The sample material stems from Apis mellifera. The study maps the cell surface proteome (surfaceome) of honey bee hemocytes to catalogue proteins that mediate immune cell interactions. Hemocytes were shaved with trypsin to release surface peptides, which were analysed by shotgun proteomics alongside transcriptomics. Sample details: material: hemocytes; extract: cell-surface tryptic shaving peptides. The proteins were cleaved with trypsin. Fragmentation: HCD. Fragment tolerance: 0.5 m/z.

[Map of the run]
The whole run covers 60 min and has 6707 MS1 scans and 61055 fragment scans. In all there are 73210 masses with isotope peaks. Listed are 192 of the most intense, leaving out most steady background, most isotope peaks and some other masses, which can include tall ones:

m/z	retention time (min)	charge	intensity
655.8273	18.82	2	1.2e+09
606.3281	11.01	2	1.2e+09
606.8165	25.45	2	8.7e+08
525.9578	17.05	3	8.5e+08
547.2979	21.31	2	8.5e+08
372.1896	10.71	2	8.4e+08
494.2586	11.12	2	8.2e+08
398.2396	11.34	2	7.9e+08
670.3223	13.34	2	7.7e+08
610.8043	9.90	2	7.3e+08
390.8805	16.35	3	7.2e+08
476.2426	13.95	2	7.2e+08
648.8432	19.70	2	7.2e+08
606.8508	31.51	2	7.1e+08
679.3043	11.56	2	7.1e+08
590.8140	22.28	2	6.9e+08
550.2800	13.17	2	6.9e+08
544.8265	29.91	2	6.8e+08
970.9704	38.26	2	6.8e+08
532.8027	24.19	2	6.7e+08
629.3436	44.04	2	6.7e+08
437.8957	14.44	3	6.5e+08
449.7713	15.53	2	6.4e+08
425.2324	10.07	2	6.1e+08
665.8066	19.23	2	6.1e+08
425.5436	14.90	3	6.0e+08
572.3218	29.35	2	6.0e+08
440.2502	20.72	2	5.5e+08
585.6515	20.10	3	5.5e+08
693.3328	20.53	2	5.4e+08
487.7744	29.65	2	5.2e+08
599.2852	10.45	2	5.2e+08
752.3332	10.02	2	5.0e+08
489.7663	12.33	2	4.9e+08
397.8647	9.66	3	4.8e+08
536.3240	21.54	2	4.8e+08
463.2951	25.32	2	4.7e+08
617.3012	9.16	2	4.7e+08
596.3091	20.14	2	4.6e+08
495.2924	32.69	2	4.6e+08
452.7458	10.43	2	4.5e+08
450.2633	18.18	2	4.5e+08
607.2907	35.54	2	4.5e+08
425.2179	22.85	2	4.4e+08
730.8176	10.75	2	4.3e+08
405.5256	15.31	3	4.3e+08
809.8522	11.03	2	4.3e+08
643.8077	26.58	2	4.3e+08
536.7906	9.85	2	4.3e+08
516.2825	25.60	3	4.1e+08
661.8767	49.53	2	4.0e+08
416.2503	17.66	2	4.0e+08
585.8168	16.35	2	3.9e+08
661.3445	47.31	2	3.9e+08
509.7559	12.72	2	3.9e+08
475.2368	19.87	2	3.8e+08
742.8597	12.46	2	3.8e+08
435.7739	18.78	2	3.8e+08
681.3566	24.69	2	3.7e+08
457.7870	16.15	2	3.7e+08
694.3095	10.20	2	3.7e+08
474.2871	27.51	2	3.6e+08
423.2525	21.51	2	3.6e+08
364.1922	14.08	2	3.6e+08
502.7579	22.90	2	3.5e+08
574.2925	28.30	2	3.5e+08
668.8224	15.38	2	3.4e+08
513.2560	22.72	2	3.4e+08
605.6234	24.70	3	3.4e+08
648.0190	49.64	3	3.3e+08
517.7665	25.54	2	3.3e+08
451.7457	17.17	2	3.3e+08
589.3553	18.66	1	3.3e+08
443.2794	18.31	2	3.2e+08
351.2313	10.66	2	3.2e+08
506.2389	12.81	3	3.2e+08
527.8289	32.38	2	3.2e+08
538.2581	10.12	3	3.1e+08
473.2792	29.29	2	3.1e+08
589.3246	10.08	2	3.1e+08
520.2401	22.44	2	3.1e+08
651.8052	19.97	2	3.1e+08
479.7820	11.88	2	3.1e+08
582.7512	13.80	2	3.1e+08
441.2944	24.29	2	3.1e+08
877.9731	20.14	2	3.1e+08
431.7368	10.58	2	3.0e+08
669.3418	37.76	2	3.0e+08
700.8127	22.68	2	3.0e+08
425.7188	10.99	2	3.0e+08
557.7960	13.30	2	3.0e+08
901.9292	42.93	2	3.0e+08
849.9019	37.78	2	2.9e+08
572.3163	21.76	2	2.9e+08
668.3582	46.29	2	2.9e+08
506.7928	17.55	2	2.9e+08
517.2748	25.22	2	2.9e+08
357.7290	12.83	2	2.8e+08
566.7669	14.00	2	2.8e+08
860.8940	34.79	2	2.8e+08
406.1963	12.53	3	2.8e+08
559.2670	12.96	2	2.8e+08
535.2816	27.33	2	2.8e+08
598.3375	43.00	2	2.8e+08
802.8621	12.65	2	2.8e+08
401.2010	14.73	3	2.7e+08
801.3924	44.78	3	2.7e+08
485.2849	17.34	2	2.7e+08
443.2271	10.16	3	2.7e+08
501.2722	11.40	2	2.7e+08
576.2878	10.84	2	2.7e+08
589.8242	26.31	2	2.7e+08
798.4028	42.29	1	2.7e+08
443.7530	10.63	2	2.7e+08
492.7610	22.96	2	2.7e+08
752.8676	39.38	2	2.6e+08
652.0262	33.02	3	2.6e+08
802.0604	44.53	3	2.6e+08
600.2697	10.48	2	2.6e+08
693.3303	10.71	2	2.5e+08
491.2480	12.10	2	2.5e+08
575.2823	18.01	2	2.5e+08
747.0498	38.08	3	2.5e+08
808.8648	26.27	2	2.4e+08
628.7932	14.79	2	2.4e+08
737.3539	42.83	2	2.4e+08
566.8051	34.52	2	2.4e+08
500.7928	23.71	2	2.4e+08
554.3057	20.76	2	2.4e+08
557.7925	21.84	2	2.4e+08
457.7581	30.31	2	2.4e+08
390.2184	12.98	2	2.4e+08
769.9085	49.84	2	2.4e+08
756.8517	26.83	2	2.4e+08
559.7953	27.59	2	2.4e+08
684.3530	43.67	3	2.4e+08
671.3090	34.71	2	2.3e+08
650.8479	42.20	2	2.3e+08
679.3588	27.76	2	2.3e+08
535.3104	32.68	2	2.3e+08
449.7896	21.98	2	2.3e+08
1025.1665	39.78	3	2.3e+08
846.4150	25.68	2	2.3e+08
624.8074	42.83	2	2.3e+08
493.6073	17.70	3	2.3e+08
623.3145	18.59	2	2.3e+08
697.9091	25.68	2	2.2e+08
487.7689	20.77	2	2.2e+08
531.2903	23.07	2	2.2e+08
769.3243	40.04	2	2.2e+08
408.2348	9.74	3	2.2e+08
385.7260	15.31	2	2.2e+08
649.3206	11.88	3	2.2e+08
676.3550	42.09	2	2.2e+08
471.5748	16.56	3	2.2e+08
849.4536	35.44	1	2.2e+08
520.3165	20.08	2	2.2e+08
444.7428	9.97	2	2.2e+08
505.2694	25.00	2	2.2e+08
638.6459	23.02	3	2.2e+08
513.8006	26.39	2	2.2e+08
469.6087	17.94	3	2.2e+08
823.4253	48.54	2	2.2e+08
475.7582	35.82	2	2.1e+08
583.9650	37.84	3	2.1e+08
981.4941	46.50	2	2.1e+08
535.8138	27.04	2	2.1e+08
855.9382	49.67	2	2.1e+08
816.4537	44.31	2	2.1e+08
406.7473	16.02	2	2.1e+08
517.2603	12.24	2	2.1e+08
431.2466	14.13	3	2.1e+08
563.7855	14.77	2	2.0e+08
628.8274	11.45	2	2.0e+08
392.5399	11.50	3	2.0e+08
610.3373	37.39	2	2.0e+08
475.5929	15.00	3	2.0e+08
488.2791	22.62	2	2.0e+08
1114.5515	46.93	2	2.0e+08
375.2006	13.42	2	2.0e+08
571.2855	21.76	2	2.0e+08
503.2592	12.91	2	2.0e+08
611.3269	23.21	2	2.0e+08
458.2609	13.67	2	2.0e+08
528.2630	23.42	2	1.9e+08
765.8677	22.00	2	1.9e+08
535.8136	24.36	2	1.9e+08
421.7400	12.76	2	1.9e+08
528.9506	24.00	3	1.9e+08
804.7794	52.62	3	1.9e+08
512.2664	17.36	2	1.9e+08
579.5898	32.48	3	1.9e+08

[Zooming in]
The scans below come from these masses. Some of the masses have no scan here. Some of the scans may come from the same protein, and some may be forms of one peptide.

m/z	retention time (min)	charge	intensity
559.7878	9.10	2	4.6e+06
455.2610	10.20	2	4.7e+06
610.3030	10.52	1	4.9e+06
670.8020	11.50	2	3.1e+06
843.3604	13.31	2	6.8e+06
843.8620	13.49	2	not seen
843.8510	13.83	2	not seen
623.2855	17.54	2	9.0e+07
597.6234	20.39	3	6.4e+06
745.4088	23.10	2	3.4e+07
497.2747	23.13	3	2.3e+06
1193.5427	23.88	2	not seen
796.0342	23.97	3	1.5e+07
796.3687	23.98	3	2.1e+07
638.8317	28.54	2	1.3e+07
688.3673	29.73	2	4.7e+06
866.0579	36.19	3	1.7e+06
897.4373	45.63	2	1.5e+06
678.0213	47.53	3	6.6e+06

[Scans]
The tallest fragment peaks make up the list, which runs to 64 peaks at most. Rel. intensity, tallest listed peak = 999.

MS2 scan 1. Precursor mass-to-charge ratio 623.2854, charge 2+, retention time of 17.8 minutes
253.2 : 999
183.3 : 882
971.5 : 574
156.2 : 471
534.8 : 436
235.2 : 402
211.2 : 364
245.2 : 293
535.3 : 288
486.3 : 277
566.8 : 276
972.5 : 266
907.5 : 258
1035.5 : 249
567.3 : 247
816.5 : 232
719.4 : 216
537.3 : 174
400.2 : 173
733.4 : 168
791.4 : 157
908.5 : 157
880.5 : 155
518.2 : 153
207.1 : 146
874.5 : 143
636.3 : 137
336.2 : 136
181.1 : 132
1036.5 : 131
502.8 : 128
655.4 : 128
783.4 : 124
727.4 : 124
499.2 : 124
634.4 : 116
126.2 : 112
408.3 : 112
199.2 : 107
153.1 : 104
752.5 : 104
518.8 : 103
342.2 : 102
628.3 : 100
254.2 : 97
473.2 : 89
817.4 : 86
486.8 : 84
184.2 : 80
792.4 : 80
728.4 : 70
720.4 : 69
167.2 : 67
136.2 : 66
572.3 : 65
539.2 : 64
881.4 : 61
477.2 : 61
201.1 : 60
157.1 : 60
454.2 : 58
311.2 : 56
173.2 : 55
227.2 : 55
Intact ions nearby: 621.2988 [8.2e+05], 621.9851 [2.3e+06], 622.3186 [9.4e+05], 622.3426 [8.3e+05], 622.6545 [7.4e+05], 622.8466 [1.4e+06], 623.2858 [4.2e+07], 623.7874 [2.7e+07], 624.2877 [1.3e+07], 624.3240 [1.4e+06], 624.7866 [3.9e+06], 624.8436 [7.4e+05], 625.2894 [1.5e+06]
Fragment assignments: -
Likeliest peptide: none found

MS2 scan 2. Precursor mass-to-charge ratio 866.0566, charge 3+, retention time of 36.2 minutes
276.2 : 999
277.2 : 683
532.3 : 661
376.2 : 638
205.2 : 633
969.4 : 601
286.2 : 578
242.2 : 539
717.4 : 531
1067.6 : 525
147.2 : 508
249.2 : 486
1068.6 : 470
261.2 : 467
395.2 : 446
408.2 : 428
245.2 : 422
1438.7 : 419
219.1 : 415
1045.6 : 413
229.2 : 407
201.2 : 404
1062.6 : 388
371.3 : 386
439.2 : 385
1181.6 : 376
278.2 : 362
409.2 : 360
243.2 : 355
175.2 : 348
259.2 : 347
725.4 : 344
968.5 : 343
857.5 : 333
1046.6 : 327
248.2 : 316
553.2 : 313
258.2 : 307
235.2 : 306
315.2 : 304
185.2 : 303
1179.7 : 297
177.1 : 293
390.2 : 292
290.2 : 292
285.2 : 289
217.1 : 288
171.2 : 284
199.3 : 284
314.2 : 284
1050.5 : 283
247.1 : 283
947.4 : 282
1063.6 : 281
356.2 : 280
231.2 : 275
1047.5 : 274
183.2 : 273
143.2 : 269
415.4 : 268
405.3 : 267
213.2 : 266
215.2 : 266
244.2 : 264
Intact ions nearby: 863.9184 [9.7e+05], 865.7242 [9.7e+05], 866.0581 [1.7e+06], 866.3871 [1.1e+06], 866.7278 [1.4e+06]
Fragment assignments:
147.2 → y1 +K
248.2 → y2 +T
395.2 → y3 +F
532.3 → y4 +H
717.4 → y6 +NA
947.4 → y8 +TE
1062.6 → y9 +D
242.2 → b2 +LK
371.3 → b3 +E
1045.6 → b9
231.2 → y2-NH3
177.1 → b3-H2O++
1046.6 → b9 M+1
1063.6 → y9 M+1
Likeliest peptide: LKEEMEDLGIDMEDTENAHFTK as its M+1 isotope (prob. 90%)

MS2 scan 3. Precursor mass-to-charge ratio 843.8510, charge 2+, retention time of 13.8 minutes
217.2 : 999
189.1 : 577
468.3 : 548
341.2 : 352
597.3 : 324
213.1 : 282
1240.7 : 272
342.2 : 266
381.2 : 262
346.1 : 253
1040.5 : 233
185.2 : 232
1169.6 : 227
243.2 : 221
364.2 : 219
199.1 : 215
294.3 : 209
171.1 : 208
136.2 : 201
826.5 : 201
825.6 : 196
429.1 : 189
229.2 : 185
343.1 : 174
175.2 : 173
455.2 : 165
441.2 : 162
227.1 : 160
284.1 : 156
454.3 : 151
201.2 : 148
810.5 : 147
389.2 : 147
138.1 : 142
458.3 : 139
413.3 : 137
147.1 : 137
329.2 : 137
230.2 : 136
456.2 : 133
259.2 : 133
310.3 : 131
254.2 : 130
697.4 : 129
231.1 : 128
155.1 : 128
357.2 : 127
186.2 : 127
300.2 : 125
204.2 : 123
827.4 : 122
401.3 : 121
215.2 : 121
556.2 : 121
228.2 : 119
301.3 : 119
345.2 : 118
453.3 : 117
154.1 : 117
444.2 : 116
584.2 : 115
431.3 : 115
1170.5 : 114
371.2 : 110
Fragment assignments:
147.1 → y1 +K
294.3 → y2 +F
381.2 → y3 +S
468.3 → y4 +S
597.3 → y5 +E
810.5 → y7 +NV
1040.5 → y9 +DN(deam)
1169.6 → y10 +E
1240.7 → y11 +A
217.2 → b2 +SE
346.1 → b3 +E
364.2 → y3-NH3
199.1 → b2-H2O
429.1 → b4-H2O
189.1 → a2
1170.5 → y10 M+1
Likeliest peptide: SEETAEDN(deam)NVESSFK (prob. 85%); else SEETAEDNN(deam)VESSFK (prob. 10%)

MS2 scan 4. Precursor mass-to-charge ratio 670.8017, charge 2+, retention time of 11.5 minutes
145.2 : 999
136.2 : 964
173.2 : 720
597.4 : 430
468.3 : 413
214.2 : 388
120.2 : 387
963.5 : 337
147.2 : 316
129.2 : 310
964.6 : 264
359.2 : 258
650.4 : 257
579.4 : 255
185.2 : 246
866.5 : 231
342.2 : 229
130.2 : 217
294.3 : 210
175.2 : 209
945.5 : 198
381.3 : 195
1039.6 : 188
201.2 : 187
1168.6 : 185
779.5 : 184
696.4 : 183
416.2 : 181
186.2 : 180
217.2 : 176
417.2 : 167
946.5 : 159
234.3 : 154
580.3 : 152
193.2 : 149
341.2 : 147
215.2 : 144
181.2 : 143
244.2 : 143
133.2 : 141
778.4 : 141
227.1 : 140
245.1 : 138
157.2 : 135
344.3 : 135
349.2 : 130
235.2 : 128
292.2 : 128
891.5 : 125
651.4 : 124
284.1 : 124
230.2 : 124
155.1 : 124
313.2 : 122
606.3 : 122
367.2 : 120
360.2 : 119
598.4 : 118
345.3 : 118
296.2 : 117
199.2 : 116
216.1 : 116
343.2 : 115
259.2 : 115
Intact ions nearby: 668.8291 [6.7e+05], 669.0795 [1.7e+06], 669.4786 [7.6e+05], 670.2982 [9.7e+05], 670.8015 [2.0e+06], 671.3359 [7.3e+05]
Relative to scan 3, the neutral mass is about 346.10 Da lighter. The peaks in common include scan 3's y1, y2, y3, y4 and y5.
Fragment assignments:
147.2 → y1 +K
294.3 → y2 +F
381.3 → y3 +S
468.3 → y4 +S
597.4 → y5 +E
696.4 → y6 +V
1039.6 → y9 +DNN
1168.6 → y10 +E
173.2 → b2 +TA
129.2 → y1-H2O
579.4 → y5-H2O
155.1 → b2-H2O
284.1 → b3-H2O
145.2 → a2
120.2 → imm. F
598.4 → y5 M+1
Likeliest peptide: TAEDNNVESSFK (prob. 99%)

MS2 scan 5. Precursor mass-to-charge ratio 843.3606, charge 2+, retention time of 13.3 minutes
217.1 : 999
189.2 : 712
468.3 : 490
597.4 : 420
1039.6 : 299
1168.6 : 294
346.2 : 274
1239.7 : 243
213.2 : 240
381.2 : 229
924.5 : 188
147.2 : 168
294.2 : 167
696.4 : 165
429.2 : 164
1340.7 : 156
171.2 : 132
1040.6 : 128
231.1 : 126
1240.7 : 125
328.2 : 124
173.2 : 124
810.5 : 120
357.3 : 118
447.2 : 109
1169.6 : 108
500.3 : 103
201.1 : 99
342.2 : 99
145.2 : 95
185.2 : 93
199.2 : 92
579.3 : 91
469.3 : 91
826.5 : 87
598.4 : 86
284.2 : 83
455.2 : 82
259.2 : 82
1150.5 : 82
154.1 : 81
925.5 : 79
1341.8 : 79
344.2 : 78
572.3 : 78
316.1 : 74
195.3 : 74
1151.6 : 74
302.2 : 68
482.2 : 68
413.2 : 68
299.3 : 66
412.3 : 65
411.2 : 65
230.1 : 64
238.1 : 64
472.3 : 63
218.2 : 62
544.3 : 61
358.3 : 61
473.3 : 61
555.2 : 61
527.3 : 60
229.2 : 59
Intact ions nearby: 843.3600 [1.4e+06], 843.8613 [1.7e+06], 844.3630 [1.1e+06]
Against scan 3, this peptide measures about 0.98 Da lighter. Recurring here: that scan's b2, b3, y1, y2, y3, y4, y5 and y7.
Fragment assignments:
147.2 → y1 +K
294.2 → y2 +F
381.2 → y3 +S
468.3 → y4 +S
597.4 → y5 +E
696.4 → y6 +V
810.5 → y7 +N
924.5 → y8 +N
1039.6 → y9 +D
1168.6 → y10 +E
1239.7 → y11 +A
1340.7 → y12 +T
217.1 → b2 +SE
346.2 → b3 +E
447.2 → b4 +T
579.3 → y5-H2O
1150.5 → y10-H2O
199.2 → b2-H2O
328.2 → b3-H2O
429.2 → b4-H2O
500.3 → b5-H2O
189.2 → a2
469.3 → y4 M+1
598.4 → y5 M+1
925.5 → y8 M+1
1040.6 → y9 M+1
1169.6 → y10 M+1
1240.7 → y11 M+1
1341.8 → y12 M+1
Likeliest peptide: SEETAEDNNVESSFK (prob. 99%)

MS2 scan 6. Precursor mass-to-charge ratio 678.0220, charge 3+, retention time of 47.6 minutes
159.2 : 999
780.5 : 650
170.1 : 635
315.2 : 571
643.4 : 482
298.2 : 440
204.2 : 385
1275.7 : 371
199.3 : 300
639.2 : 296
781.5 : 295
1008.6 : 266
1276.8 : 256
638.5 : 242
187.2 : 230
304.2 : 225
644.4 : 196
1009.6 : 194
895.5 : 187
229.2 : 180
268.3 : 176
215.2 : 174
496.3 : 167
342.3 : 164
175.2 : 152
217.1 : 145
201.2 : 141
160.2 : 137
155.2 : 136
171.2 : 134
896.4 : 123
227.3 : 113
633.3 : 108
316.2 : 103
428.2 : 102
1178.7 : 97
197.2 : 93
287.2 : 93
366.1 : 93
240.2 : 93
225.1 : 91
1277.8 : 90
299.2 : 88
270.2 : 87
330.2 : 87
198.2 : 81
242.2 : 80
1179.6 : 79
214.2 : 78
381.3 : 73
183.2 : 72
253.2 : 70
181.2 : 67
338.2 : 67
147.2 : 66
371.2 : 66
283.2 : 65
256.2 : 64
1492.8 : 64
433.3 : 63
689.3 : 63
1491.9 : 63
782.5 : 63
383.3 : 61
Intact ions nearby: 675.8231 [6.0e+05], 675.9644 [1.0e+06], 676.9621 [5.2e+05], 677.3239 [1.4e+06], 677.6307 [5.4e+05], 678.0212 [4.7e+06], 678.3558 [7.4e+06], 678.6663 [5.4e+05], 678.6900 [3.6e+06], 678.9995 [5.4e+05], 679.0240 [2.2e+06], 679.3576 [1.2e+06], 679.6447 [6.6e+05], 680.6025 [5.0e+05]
Fragment assignments:
175.2 → y1 +R
304.2 → y2 +E
433.3 → y3 +E
217.1 → y3++
643.4 → y5 +PL
780.5 → y6 +H
895.5 → y7 +D
1008.6 → y8 +L
1178.7 → y10 +GI
1275.7 → y11 +P
689.3 → y12++ +T
1491.9 → y13 +D
315.2 → b2 +WQ
298.2 → b2-NH3
287.2 → a2 or y2-NH3
638.5 → y11++ or b5-H2O
159.2 → imm. W
644.4 → y5 M+1
781.5 → y6 M+1
896.4 → y7 M+1
1009.6 → y8 M+1
1179.6 → y10 M+1
1276.8 → y11 M+1
1492.8 → y13 M+1
Likeliest peptide: WQIIDTPGILDHPLEER (prob. 99%)

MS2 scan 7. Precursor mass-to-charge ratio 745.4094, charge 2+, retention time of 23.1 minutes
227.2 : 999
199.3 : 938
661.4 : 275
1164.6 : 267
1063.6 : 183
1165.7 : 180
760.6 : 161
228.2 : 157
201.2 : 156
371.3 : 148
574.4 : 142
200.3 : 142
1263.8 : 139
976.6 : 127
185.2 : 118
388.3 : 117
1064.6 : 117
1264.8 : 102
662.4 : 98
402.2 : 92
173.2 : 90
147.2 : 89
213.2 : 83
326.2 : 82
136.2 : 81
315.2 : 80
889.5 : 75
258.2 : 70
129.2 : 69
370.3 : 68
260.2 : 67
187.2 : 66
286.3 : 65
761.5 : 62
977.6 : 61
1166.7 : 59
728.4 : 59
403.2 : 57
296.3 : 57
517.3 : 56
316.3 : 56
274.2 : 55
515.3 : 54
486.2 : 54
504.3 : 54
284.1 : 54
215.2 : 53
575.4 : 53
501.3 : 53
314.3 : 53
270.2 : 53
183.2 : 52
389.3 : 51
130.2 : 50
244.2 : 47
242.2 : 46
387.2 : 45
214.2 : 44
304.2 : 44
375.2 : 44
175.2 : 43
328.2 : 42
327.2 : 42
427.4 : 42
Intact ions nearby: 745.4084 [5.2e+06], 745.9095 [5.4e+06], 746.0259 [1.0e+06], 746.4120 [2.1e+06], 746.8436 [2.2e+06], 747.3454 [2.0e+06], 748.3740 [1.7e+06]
Fragment assignments:
147.2 → y1 +K
260.2 → y2 +I
388.3 → y3 +Q
517.3 → y4 +E
574.4 → y5 +G
661.4 → y6 +S
760.6 → y7 +V
889.5 → y8 +E
976.6 → y9 +S
1063.6 → y10 +S
1164.6 → y11 +T
1263.8 → y12 +V
227.2 → b2 +IL
326.2 → b3 +V
427.4 → b4 +T
129.2 → y1-H2O
242.2 → y2-H2O
370.3 → y3-H2O
371.3 → y3-NH3
199.3 → a2
575.4 → y5 M+1
662.4 → y6 M+1
761.5 → y7 M+1
977.6 → y9 M+1
1064.6 → y10 M+1
1165.7 → y11 M+1
1264.8 → y12 M+1
Likeliest peptide: ILVTSSEVSGEQIK (prob. 99%)

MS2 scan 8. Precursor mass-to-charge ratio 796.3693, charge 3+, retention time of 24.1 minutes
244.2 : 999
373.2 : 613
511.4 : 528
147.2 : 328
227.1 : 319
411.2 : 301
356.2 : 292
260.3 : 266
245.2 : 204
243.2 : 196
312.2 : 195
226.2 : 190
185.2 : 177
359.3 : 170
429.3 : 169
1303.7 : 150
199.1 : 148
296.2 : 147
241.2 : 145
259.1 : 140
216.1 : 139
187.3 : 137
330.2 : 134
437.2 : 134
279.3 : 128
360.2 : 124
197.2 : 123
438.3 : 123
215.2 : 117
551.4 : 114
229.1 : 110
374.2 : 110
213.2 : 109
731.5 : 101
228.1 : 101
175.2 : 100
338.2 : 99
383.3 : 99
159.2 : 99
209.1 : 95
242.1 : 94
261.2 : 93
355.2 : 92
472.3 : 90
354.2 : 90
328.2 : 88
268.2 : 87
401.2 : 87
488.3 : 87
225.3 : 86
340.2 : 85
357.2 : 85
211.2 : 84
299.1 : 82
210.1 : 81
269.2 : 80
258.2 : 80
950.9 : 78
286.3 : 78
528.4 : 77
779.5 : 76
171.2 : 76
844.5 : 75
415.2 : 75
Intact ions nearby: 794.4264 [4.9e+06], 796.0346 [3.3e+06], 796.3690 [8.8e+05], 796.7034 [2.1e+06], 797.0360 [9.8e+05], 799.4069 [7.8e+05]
Fragment assignments:
147.2 → y1 +K
260.3 → y2 +I
359.3 → y3 +V
488.3 → y4 +E
731.5 → y6 +NE
844.5 → y7 +I
1303.7 → y11
950.9 → y16++
244.2 → b2 +DQ
373.2 → b3 +E
243.2 → y2-NH3
171.2 → y3-H2O++
226.2 → b2-H2O
227.1 → b2-NH3
355.2 → b3-H2O
356.2 → b3-NH3
216.1 → a2
357.2 → b3-NH3 M+1
374.2 → b3 M+1
Likeliest peptide: DQEIEETTHTNEDINEEVIK as its M+1 isotope (prob. 99%)

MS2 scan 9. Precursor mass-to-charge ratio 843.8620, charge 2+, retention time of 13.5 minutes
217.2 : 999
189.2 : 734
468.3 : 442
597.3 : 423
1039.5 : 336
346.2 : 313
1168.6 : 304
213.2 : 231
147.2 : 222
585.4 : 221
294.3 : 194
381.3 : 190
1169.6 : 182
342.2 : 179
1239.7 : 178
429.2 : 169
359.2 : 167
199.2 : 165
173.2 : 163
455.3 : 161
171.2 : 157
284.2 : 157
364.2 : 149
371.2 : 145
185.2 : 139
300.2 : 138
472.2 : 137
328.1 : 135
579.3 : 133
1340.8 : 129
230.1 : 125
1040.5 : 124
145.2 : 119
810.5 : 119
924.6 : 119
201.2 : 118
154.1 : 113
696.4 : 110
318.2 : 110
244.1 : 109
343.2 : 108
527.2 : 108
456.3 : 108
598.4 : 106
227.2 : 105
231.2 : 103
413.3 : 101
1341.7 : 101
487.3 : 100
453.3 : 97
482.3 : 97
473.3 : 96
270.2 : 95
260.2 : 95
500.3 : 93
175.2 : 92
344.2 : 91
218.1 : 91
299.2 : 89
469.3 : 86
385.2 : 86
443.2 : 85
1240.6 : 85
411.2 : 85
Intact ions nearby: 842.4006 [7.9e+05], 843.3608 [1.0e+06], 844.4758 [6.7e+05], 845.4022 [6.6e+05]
Fragment assignments:
147.2 → y1 +K
294.3 → y2 +F
381.3 → y3 +S
468.3 → y4 +S
597.3 → y5 +E
696.4 → y6 +V
810.5 → y7 +N
924.6 → y8 +N
1039.5 → y9 +D
1168.6 → y10 +E
1239.7 → y11 +A
1340.8 → y12 +T
217.2 → b2 +SE
346.2 → b3 +E
364.2 → y3-NH3
579.3 → y5-H2O
199.2 → b2-H2O
328.1 → b3-H2O
429.2 → b4-H2O
500.3 → b5-H2O
189.2 → a2
318.2 → a3
469.3 → y4 M+1
598.4 → y5 M+1
1040.5 → y9 M+1
1169.6 → y10 M+1
1240.6 → y11 M+1
1341.7 → y12 M+1
Likeliest peptide: SEETAEDNNVESSFK as its M+1 isotope (prob. 99%)

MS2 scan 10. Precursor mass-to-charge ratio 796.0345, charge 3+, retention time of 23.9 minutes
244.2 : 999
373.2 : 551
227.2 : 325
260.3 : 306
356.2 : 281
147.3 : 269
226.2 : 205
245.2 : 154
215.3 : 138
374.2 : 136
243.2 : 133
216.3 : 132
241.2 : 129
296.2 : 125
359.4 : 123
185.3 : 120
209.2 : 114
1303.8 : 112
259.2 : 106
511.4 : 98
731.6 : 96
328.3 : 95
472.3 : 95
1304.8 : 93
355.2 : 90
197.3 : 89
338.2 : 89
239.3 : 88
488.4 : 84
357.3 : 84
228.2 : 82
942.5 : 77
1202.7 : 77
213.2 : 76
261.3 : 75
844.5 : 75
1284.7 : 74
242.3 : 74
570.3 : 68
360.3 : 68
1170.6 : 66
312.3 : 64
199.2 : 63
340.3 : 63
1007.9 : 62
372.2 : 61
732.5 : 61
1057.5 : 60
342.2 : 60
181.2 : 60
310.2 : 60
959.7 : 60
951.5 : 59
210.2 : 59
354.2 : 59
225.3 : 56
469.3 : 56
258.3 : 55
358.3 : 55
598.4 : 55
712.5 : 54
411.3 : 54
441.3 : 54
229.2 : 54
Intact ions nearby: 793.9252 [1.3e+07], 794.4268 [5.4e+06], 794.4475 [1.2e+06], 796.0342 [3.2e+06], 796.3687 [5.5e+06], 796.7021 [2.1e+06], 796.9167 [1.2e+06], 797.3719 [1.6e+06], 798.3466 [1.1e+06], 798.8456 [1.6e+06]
Fragment assignments:
147.3 → y1 +K
260.3 → y2 +I
359.4 → y3 +V
488.4 → y4 +E
731.6 → y6 +NE
844.5 → y7 +I
959.7 → y8 +D
1202.7 → y10 +NE
1303.8 → y11 +T
244.2 → b2 +DQ
373.2 → b3 +E
243.2 → y2-NH3
226.2 → b2-H2O
227.2 → b2-NH3
355.2 → b3-H2O
356.2 → b3-NH3
469.3 → b4-NH3
357.3 → b3-NH3 M+1
374.2 → b3 M+1
1304.8 → y11 M+1
Likeliest peptide: DQEIEETTHTNEDINEEVIK (prob. 99%)

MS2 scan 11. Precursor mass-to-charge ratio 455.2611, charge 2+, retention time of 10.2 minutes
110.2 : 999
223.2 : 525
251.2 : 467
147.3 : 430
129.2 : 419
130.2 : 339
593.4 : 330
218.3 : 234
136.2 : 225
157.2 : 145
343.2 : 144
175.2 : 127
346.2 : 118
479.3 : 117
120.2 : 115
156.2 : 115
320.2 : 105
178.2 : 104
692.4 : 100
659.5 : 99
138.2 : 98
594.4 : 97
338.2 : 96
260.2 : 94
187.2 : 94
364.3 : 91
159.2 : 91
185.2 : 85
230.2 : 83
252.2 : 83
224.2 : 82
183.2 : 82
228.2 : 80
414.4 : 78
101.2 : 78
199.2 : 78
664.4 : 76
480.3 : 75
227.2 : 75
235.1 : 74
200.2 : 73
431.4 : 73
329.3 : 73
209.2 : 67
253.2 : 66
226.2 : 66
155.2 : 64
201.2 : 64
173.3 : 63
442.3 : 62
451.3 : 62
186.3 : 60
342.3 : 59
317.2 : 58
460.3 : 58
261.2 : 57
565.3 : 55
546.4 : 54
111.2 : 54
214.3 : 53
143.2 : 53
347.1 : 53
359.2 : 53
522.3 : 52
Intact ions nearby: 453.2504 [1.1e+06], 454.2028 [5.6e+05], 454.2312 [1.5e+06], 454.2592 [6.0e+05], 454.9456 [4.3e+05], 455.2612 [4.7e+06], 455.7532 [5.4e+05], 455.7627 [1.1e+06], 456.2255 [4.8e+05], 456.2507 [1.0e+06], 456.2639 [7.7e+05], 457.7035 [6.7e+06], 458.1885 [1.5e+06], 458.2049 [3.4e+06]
Fragment assignments:
147.3 → y1 +K
218.3 → y2 +A
317.2 → y3 +V
431.4 → y4 +N
546.4 → y5 +D
659.5 → y6 +I
251.2 → b2 +HL
364.3 → b3 +I
479.3 → b4 +D
593.4 → b5 +N
692.4 → b6 +V
129.2 → y1-H2O
414.4 → y4-NH3
346.2 → b3-H2O
223.2 → a2
565.3 → a5
664.4 → a6
594.4 → b5 M+1
Likeliest peptide: HLIDNVAK (prob. 99%)

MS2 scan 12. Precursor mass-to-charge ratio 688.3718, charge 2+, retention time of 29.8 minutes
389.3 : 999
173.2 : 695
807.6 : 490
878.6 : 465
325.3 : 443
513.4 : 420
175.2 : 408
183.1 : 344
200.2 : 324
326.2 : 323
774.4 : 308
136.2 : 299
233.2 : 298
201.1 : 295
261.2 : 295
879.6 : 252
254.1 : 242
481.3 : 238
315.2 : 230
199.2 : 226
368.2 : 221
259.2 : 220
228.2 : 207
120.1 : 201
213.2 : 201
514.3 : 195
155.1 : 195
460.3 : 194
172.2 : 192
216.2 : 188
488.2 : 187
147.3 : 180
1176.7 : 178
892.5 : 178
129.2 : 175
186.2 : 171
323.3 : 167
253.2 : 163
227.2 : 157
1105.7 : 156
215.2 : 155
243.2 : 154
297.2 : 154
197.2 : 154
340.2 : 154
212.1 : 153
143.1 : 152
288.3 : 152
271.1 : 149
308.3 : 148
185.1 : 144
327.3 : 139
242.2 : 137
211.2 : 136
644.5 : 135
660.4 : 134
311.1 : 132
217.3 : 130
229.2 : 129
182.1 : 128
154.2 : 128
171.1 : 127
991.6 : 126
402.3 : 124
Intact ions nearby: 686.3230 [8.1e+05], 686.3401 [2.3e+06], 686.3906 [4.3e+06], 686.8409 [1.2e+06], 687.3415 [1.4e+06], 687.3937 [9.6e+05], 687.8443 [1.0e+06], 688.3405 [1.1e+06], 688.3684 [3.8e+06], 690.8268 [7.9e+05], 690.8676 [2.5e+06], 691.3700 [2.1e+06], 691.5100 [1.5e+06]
Fragment assignments:
175.2 → y1 +R
402.3 → y3 +QV
644.5 → y5 +LE
807.6 → y6 +Y
878.6 → y7 +A
991.6 → y8 +L
1105.7 → y9 +N
1176.7 → y10 +A
200.2 → b2 +QA
271.1 → b3 +A
513.4 → y4-H2O
182.1 → b2-H2O
183.1 → b2-NH3
253.2 → b3-H2O
254.1 → b3-NH3
368.2 → b4-NH3
481.3 → b5-NH3
172.2 → a2
243.2 → a3
136.2 → imm. Y
514.3 → y4-H2O M+1
879.6 → y7 M+1
Likeliest peptide: QAANLAYLEQVR (prob. 99%)

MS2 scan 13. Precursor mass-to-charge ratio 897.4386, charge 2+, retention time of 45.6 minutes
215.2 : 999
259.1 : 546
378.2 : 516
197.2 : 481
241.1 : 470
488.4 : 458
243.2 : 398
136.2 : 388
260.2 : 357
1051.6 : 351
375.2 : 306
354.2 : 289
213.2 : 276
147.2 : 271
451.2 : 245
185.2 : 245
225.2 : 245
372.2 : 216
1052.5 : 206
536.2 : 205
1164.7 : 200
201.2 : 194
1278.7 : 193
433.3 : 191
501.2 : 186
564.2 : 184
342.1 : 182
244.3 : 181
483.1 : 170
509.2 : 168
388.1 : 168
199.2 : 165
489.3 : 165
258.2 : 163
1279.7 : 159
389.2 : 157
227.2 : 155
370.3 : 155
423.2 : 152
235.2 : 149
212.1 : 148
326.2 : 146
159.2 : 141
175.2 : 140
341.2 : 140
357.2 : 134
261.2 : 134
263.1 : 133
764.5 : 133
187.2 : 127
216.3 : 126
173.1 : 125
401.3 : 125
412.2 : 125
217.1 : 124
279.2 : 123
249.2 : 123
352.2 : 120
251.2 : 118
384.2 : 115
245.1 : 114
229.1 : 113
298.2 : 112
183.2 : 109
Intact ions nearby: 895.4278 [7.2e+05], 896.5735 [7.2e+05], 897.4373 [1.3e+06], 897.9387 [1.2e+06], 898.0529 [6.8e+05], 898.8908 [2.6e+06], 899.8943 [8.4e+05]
Fragment assignments:
147.2 → y1 +K
260.2 → y2 +L
375.2 → y3 +D
488.4 → y4 +L
764.5 → y6 +YI
1051.6 → y9 +GDD
1164.7 → y10 +L
243.2 → b2 +EI
372.2 → b3 +E
501.2 → b4 +E
357.2 → y3-H2O
225.2 → b2-H2O
354.2 → b3-H2O
215.2 → a2
136.2 → imm. Y
489.3 → y4 M+1
1052.5 → y9 M+1
Likeliest peptide: EIEEELGDDYILDLK (prob. 99%)

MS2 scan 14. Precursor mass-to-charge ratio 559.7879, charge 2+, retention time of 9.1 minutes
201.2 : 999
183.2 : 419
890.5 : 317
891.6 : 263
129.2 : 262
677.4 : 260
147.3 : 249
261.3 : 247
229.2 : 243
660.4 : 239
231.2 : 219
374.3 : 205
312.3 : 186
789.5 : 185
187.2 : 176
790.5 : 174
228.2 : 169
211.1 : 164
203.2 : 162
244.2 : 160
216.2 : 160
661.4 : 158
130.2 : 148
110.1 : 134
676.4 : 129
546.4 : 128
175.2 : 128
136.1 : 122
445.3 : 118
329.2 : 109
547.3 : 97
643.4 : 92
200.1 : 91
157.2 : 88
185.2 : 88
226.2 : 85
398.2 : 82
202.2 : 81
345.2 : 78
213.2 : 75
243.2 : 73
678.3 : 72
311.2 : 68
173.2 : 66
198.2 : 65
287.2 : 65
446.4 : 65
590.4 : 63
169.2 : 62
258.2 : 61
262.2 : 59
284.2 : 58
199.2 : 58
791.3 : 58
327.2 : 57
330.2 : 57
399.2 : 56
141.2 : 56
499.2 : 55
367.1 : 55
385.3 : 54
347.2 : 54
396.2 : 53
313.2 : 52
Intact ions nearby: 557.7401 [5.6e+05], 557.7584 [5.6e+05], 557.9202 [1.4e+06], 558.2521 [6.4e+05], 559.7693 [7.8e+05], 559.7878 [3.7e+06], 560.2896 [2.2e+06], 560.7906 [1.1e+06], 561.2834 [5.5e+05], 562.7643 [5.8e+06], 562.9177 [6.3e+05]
Fragment assignments:
147.3 → y1 +K
347.2 → y3 +AE
590.4 → y5 +NE
677.4 → y6 +S
790.5 → y7 +I
891.6 → y8 +T
228.2 → b2 +IN
329.2 → b3 +T
643.4 → b6 +ISN
129.2 → y1-H2O
258.2 → y2-H2O
211.1 → b2-NH3
311.2 → b3-H2O
312.3 → b3-NH3
200.1 → a2
678.3 → y6 M+1
791.3 → y7 M+1
Likeliest peptide: INTISNEAEK (prob. 99%)

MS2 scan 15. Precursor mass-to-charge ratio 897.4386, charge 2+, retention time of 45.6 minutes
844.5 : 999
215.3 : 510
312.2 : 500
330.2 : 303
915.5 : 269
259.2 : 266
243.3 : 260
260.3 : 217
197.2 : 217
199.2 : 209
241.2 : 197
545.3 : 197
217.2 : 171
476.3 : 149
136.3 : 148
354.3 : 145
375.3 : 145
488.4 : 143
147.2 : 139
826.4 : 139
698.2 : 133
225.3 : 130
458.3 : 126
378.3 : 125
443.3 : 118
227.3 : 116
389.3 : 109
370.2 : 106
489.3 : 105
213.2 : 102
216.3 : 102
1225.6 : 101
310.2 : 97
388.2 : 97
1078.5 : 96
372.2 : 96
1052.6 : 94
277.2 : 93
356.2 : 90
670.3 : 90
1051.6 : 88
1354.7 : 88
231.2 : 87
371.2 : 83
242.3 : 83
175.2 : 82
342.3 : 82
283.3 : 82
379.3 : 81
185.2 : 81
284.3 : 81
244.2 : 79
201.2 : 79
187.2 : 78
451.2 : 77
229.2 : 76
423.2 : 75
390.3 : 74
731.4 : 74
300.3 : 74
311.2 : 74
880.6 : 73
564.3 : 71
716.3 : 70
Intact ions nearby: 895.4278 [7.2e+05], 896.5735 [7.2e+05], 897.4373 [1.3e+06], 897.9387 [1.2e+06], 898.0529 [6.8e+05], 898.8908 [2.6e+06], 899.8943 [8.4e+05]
The same precursor as scan 13 and at about the same time. Recurring here: scan 13's b3, y1, y2, y3, y4 and y9.
Fragment assignments:
147.2 → y1 +K
260.3 → y2 +L
375.3 → y3 +D
488.4 → y4 +L
1051.6 → y9
372.2 → b3 +EIE
915.5 → b8
225.3 → b2-H2O
354.3 → b3-H2O
215.3 → a2
243.3 → b2 or y2-NH3
136.3 → imm. Y
Likeliest peptide: EIEEELGDDYILDLK (prob. 99%)

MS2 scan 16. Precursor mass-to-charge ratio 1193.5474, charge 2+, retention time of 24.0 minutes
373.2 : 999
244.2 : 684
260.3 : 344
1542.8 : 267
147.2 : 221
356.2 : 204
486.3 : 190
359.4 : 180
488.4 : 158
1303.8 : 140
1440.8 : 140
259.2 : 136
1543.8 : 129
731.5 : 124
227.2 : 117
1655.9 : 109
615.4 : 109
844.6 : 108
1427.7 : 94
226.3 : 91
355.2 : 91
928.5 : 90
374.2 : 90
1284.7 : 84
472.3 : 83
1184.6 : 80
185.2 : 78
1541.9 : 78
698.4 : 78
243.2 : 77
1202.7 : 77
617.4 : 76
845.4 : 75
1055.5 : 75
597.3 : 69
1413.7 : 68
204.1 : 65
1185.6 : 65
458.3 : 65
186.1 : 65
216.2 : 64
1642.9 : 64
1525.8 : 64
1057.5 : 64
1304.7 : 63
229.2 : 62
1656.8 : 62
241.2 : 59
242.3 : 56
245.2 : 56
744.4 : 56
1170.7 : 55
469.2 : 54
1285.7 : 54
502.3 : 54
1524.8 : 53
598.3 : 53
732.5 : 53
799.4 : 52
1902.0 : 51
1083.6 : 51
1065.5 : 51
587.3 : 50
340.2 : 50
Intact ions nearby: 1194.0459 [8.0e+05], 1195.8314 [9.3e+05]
Same neutral mass as scan 10, at another charge and at about the same time. Shared peaks include that scan's y1, y2, y3, y4, y6, y7, y10 and y11.
Fragment assignments:
147.2 → y1 +K
260.3 → y2 +I
359.4 → y3 +V
488.4 → y4 +E
617.4 → y5 +E
731.5 → y6 +N
844.6 → y7 +I
1202.7 → y10 +NED
1303.8 → y11 +T
1440.8 → y12 +H
1541.9 → y13 +T
1642.9 → y14 +T
244.2 → b2 +DQ
373.2 → b3 +E
486.3 → b4 +I
615.4 → b5 +E
744.4 → b6 +E
845.4 → b7 +T
1083.6 → b9 +TH
1427.7 → b12 +TNE
1542.8 → b13 +D
1655.9 → b14 +I
243.2 → y2-NH3
226.3 → b2-H2O
227.2 → b2-NH3
355.2 → b3-H2O
356.2 → b3-NH3
469.2 → b4-NH3
597.3 → b5-H2O
928.5 → b8-H2O
1065.5 → b9-H2O
1525.8 → b13-NH3
216.2 → a2
458.3 → a4
587.3 → a5
1055.5 → a9
374.2 → b3 M+1
732.5 → y6 M+1
1304.7 → y11 M+1
1543.8 → b13 M+1
1656.8 → b14 M+1
Likeliest peptide: DQEIEETTHTNEDINEEVIK (prob. 99%)

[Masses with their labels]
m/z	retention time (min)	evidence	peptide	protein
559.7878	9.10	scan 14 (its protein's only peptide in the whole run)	INTISNEAEK	Trans-Golgi network integral membrane protein 2 isoform X1 (A0A7M7RDV5) (rests on one peptide)
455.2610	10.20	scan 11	HLIDNVAK	Nucleolar GTP-binding protein 1 (A0A7M7R702)
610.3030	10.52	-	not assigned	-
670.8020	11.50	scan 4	TAEDNNVESSFK	Nucleolar protein 58 (A0A7M7GVE0)
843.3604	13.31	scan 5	SEETAEDNNVESSFK	Nucleolar protein 58 (A0A7M7GVE0)
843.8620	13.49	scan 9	SEETAEDNNVESSFK as its M+1 isotope	Nucleolar protein 58 (A0A7M7GVE0)
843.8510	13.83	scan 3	SEETAEDN(deam)NVESSFK (site uncertain)	Nucleolar protein 58 (A0A7M7GVE0)
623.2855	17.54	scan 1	not assigned	-
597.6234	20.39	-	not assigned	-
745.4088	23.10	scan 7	ILVTSSEVSGEQIK	Nucleolar protein 58 (A0A7M7GVE0)
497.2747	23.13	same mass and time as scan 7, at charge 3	ILVTSSEVSGEQIK	Nucleolar protein 58 (A0A7M7GVE0)
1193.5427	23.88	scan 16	DQEIEETTHTNEDINEEVIK	Nucleolar protein 58 (A0A7M7GVE0)
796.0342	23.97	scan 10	DQEIEETTHTNEDINEEVIK	Nucleolar protein 58 (A0A7M7GVE0)
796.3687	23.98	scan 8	DQEIEETTHTNEDINEEVIK as its M+1 isotope	Nucleolar protein 58 (A0A7M7GVE0)
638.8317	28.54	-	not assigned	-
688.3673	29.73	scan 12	QAANLAYLEQVR	Nucleolar GTP-binding protein 1 (A0A7M7R702)
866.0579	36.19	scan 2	LKEEMEDLGIDMEDTENAHFTK as its M+1 isotope	Nucleolar GTP-binding protein 1 (A0A7M7R702)
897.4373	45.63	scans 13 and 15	EIEEELGDDYILDLK	Nucleolar GTP-binding protein 1 (A0A7M7R702)
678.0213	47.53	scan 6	WQIIDTPGILDHPLEER	Nucleolar GTP-binding protein 1 (A0A7M7R702)

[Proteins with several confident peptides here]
- Scans 2, 6, 11, 12, 13 and 15: 5 peptides of Nucleolar GTP-binding protein 1 (410799, A0A7M7R702). These scans cover residues 104-111, 144-155, 217-233, 401-415 and 525-546 of its 639 residues.
- Scans 3, 4, 5, 7, 8, 9, 10 and 16: 4 peptides of Nucleolar protein 58 (413935, A0A7M7GVE0). These scans cover residues 501-515, 523-536 and 546-565 of its 578 residues.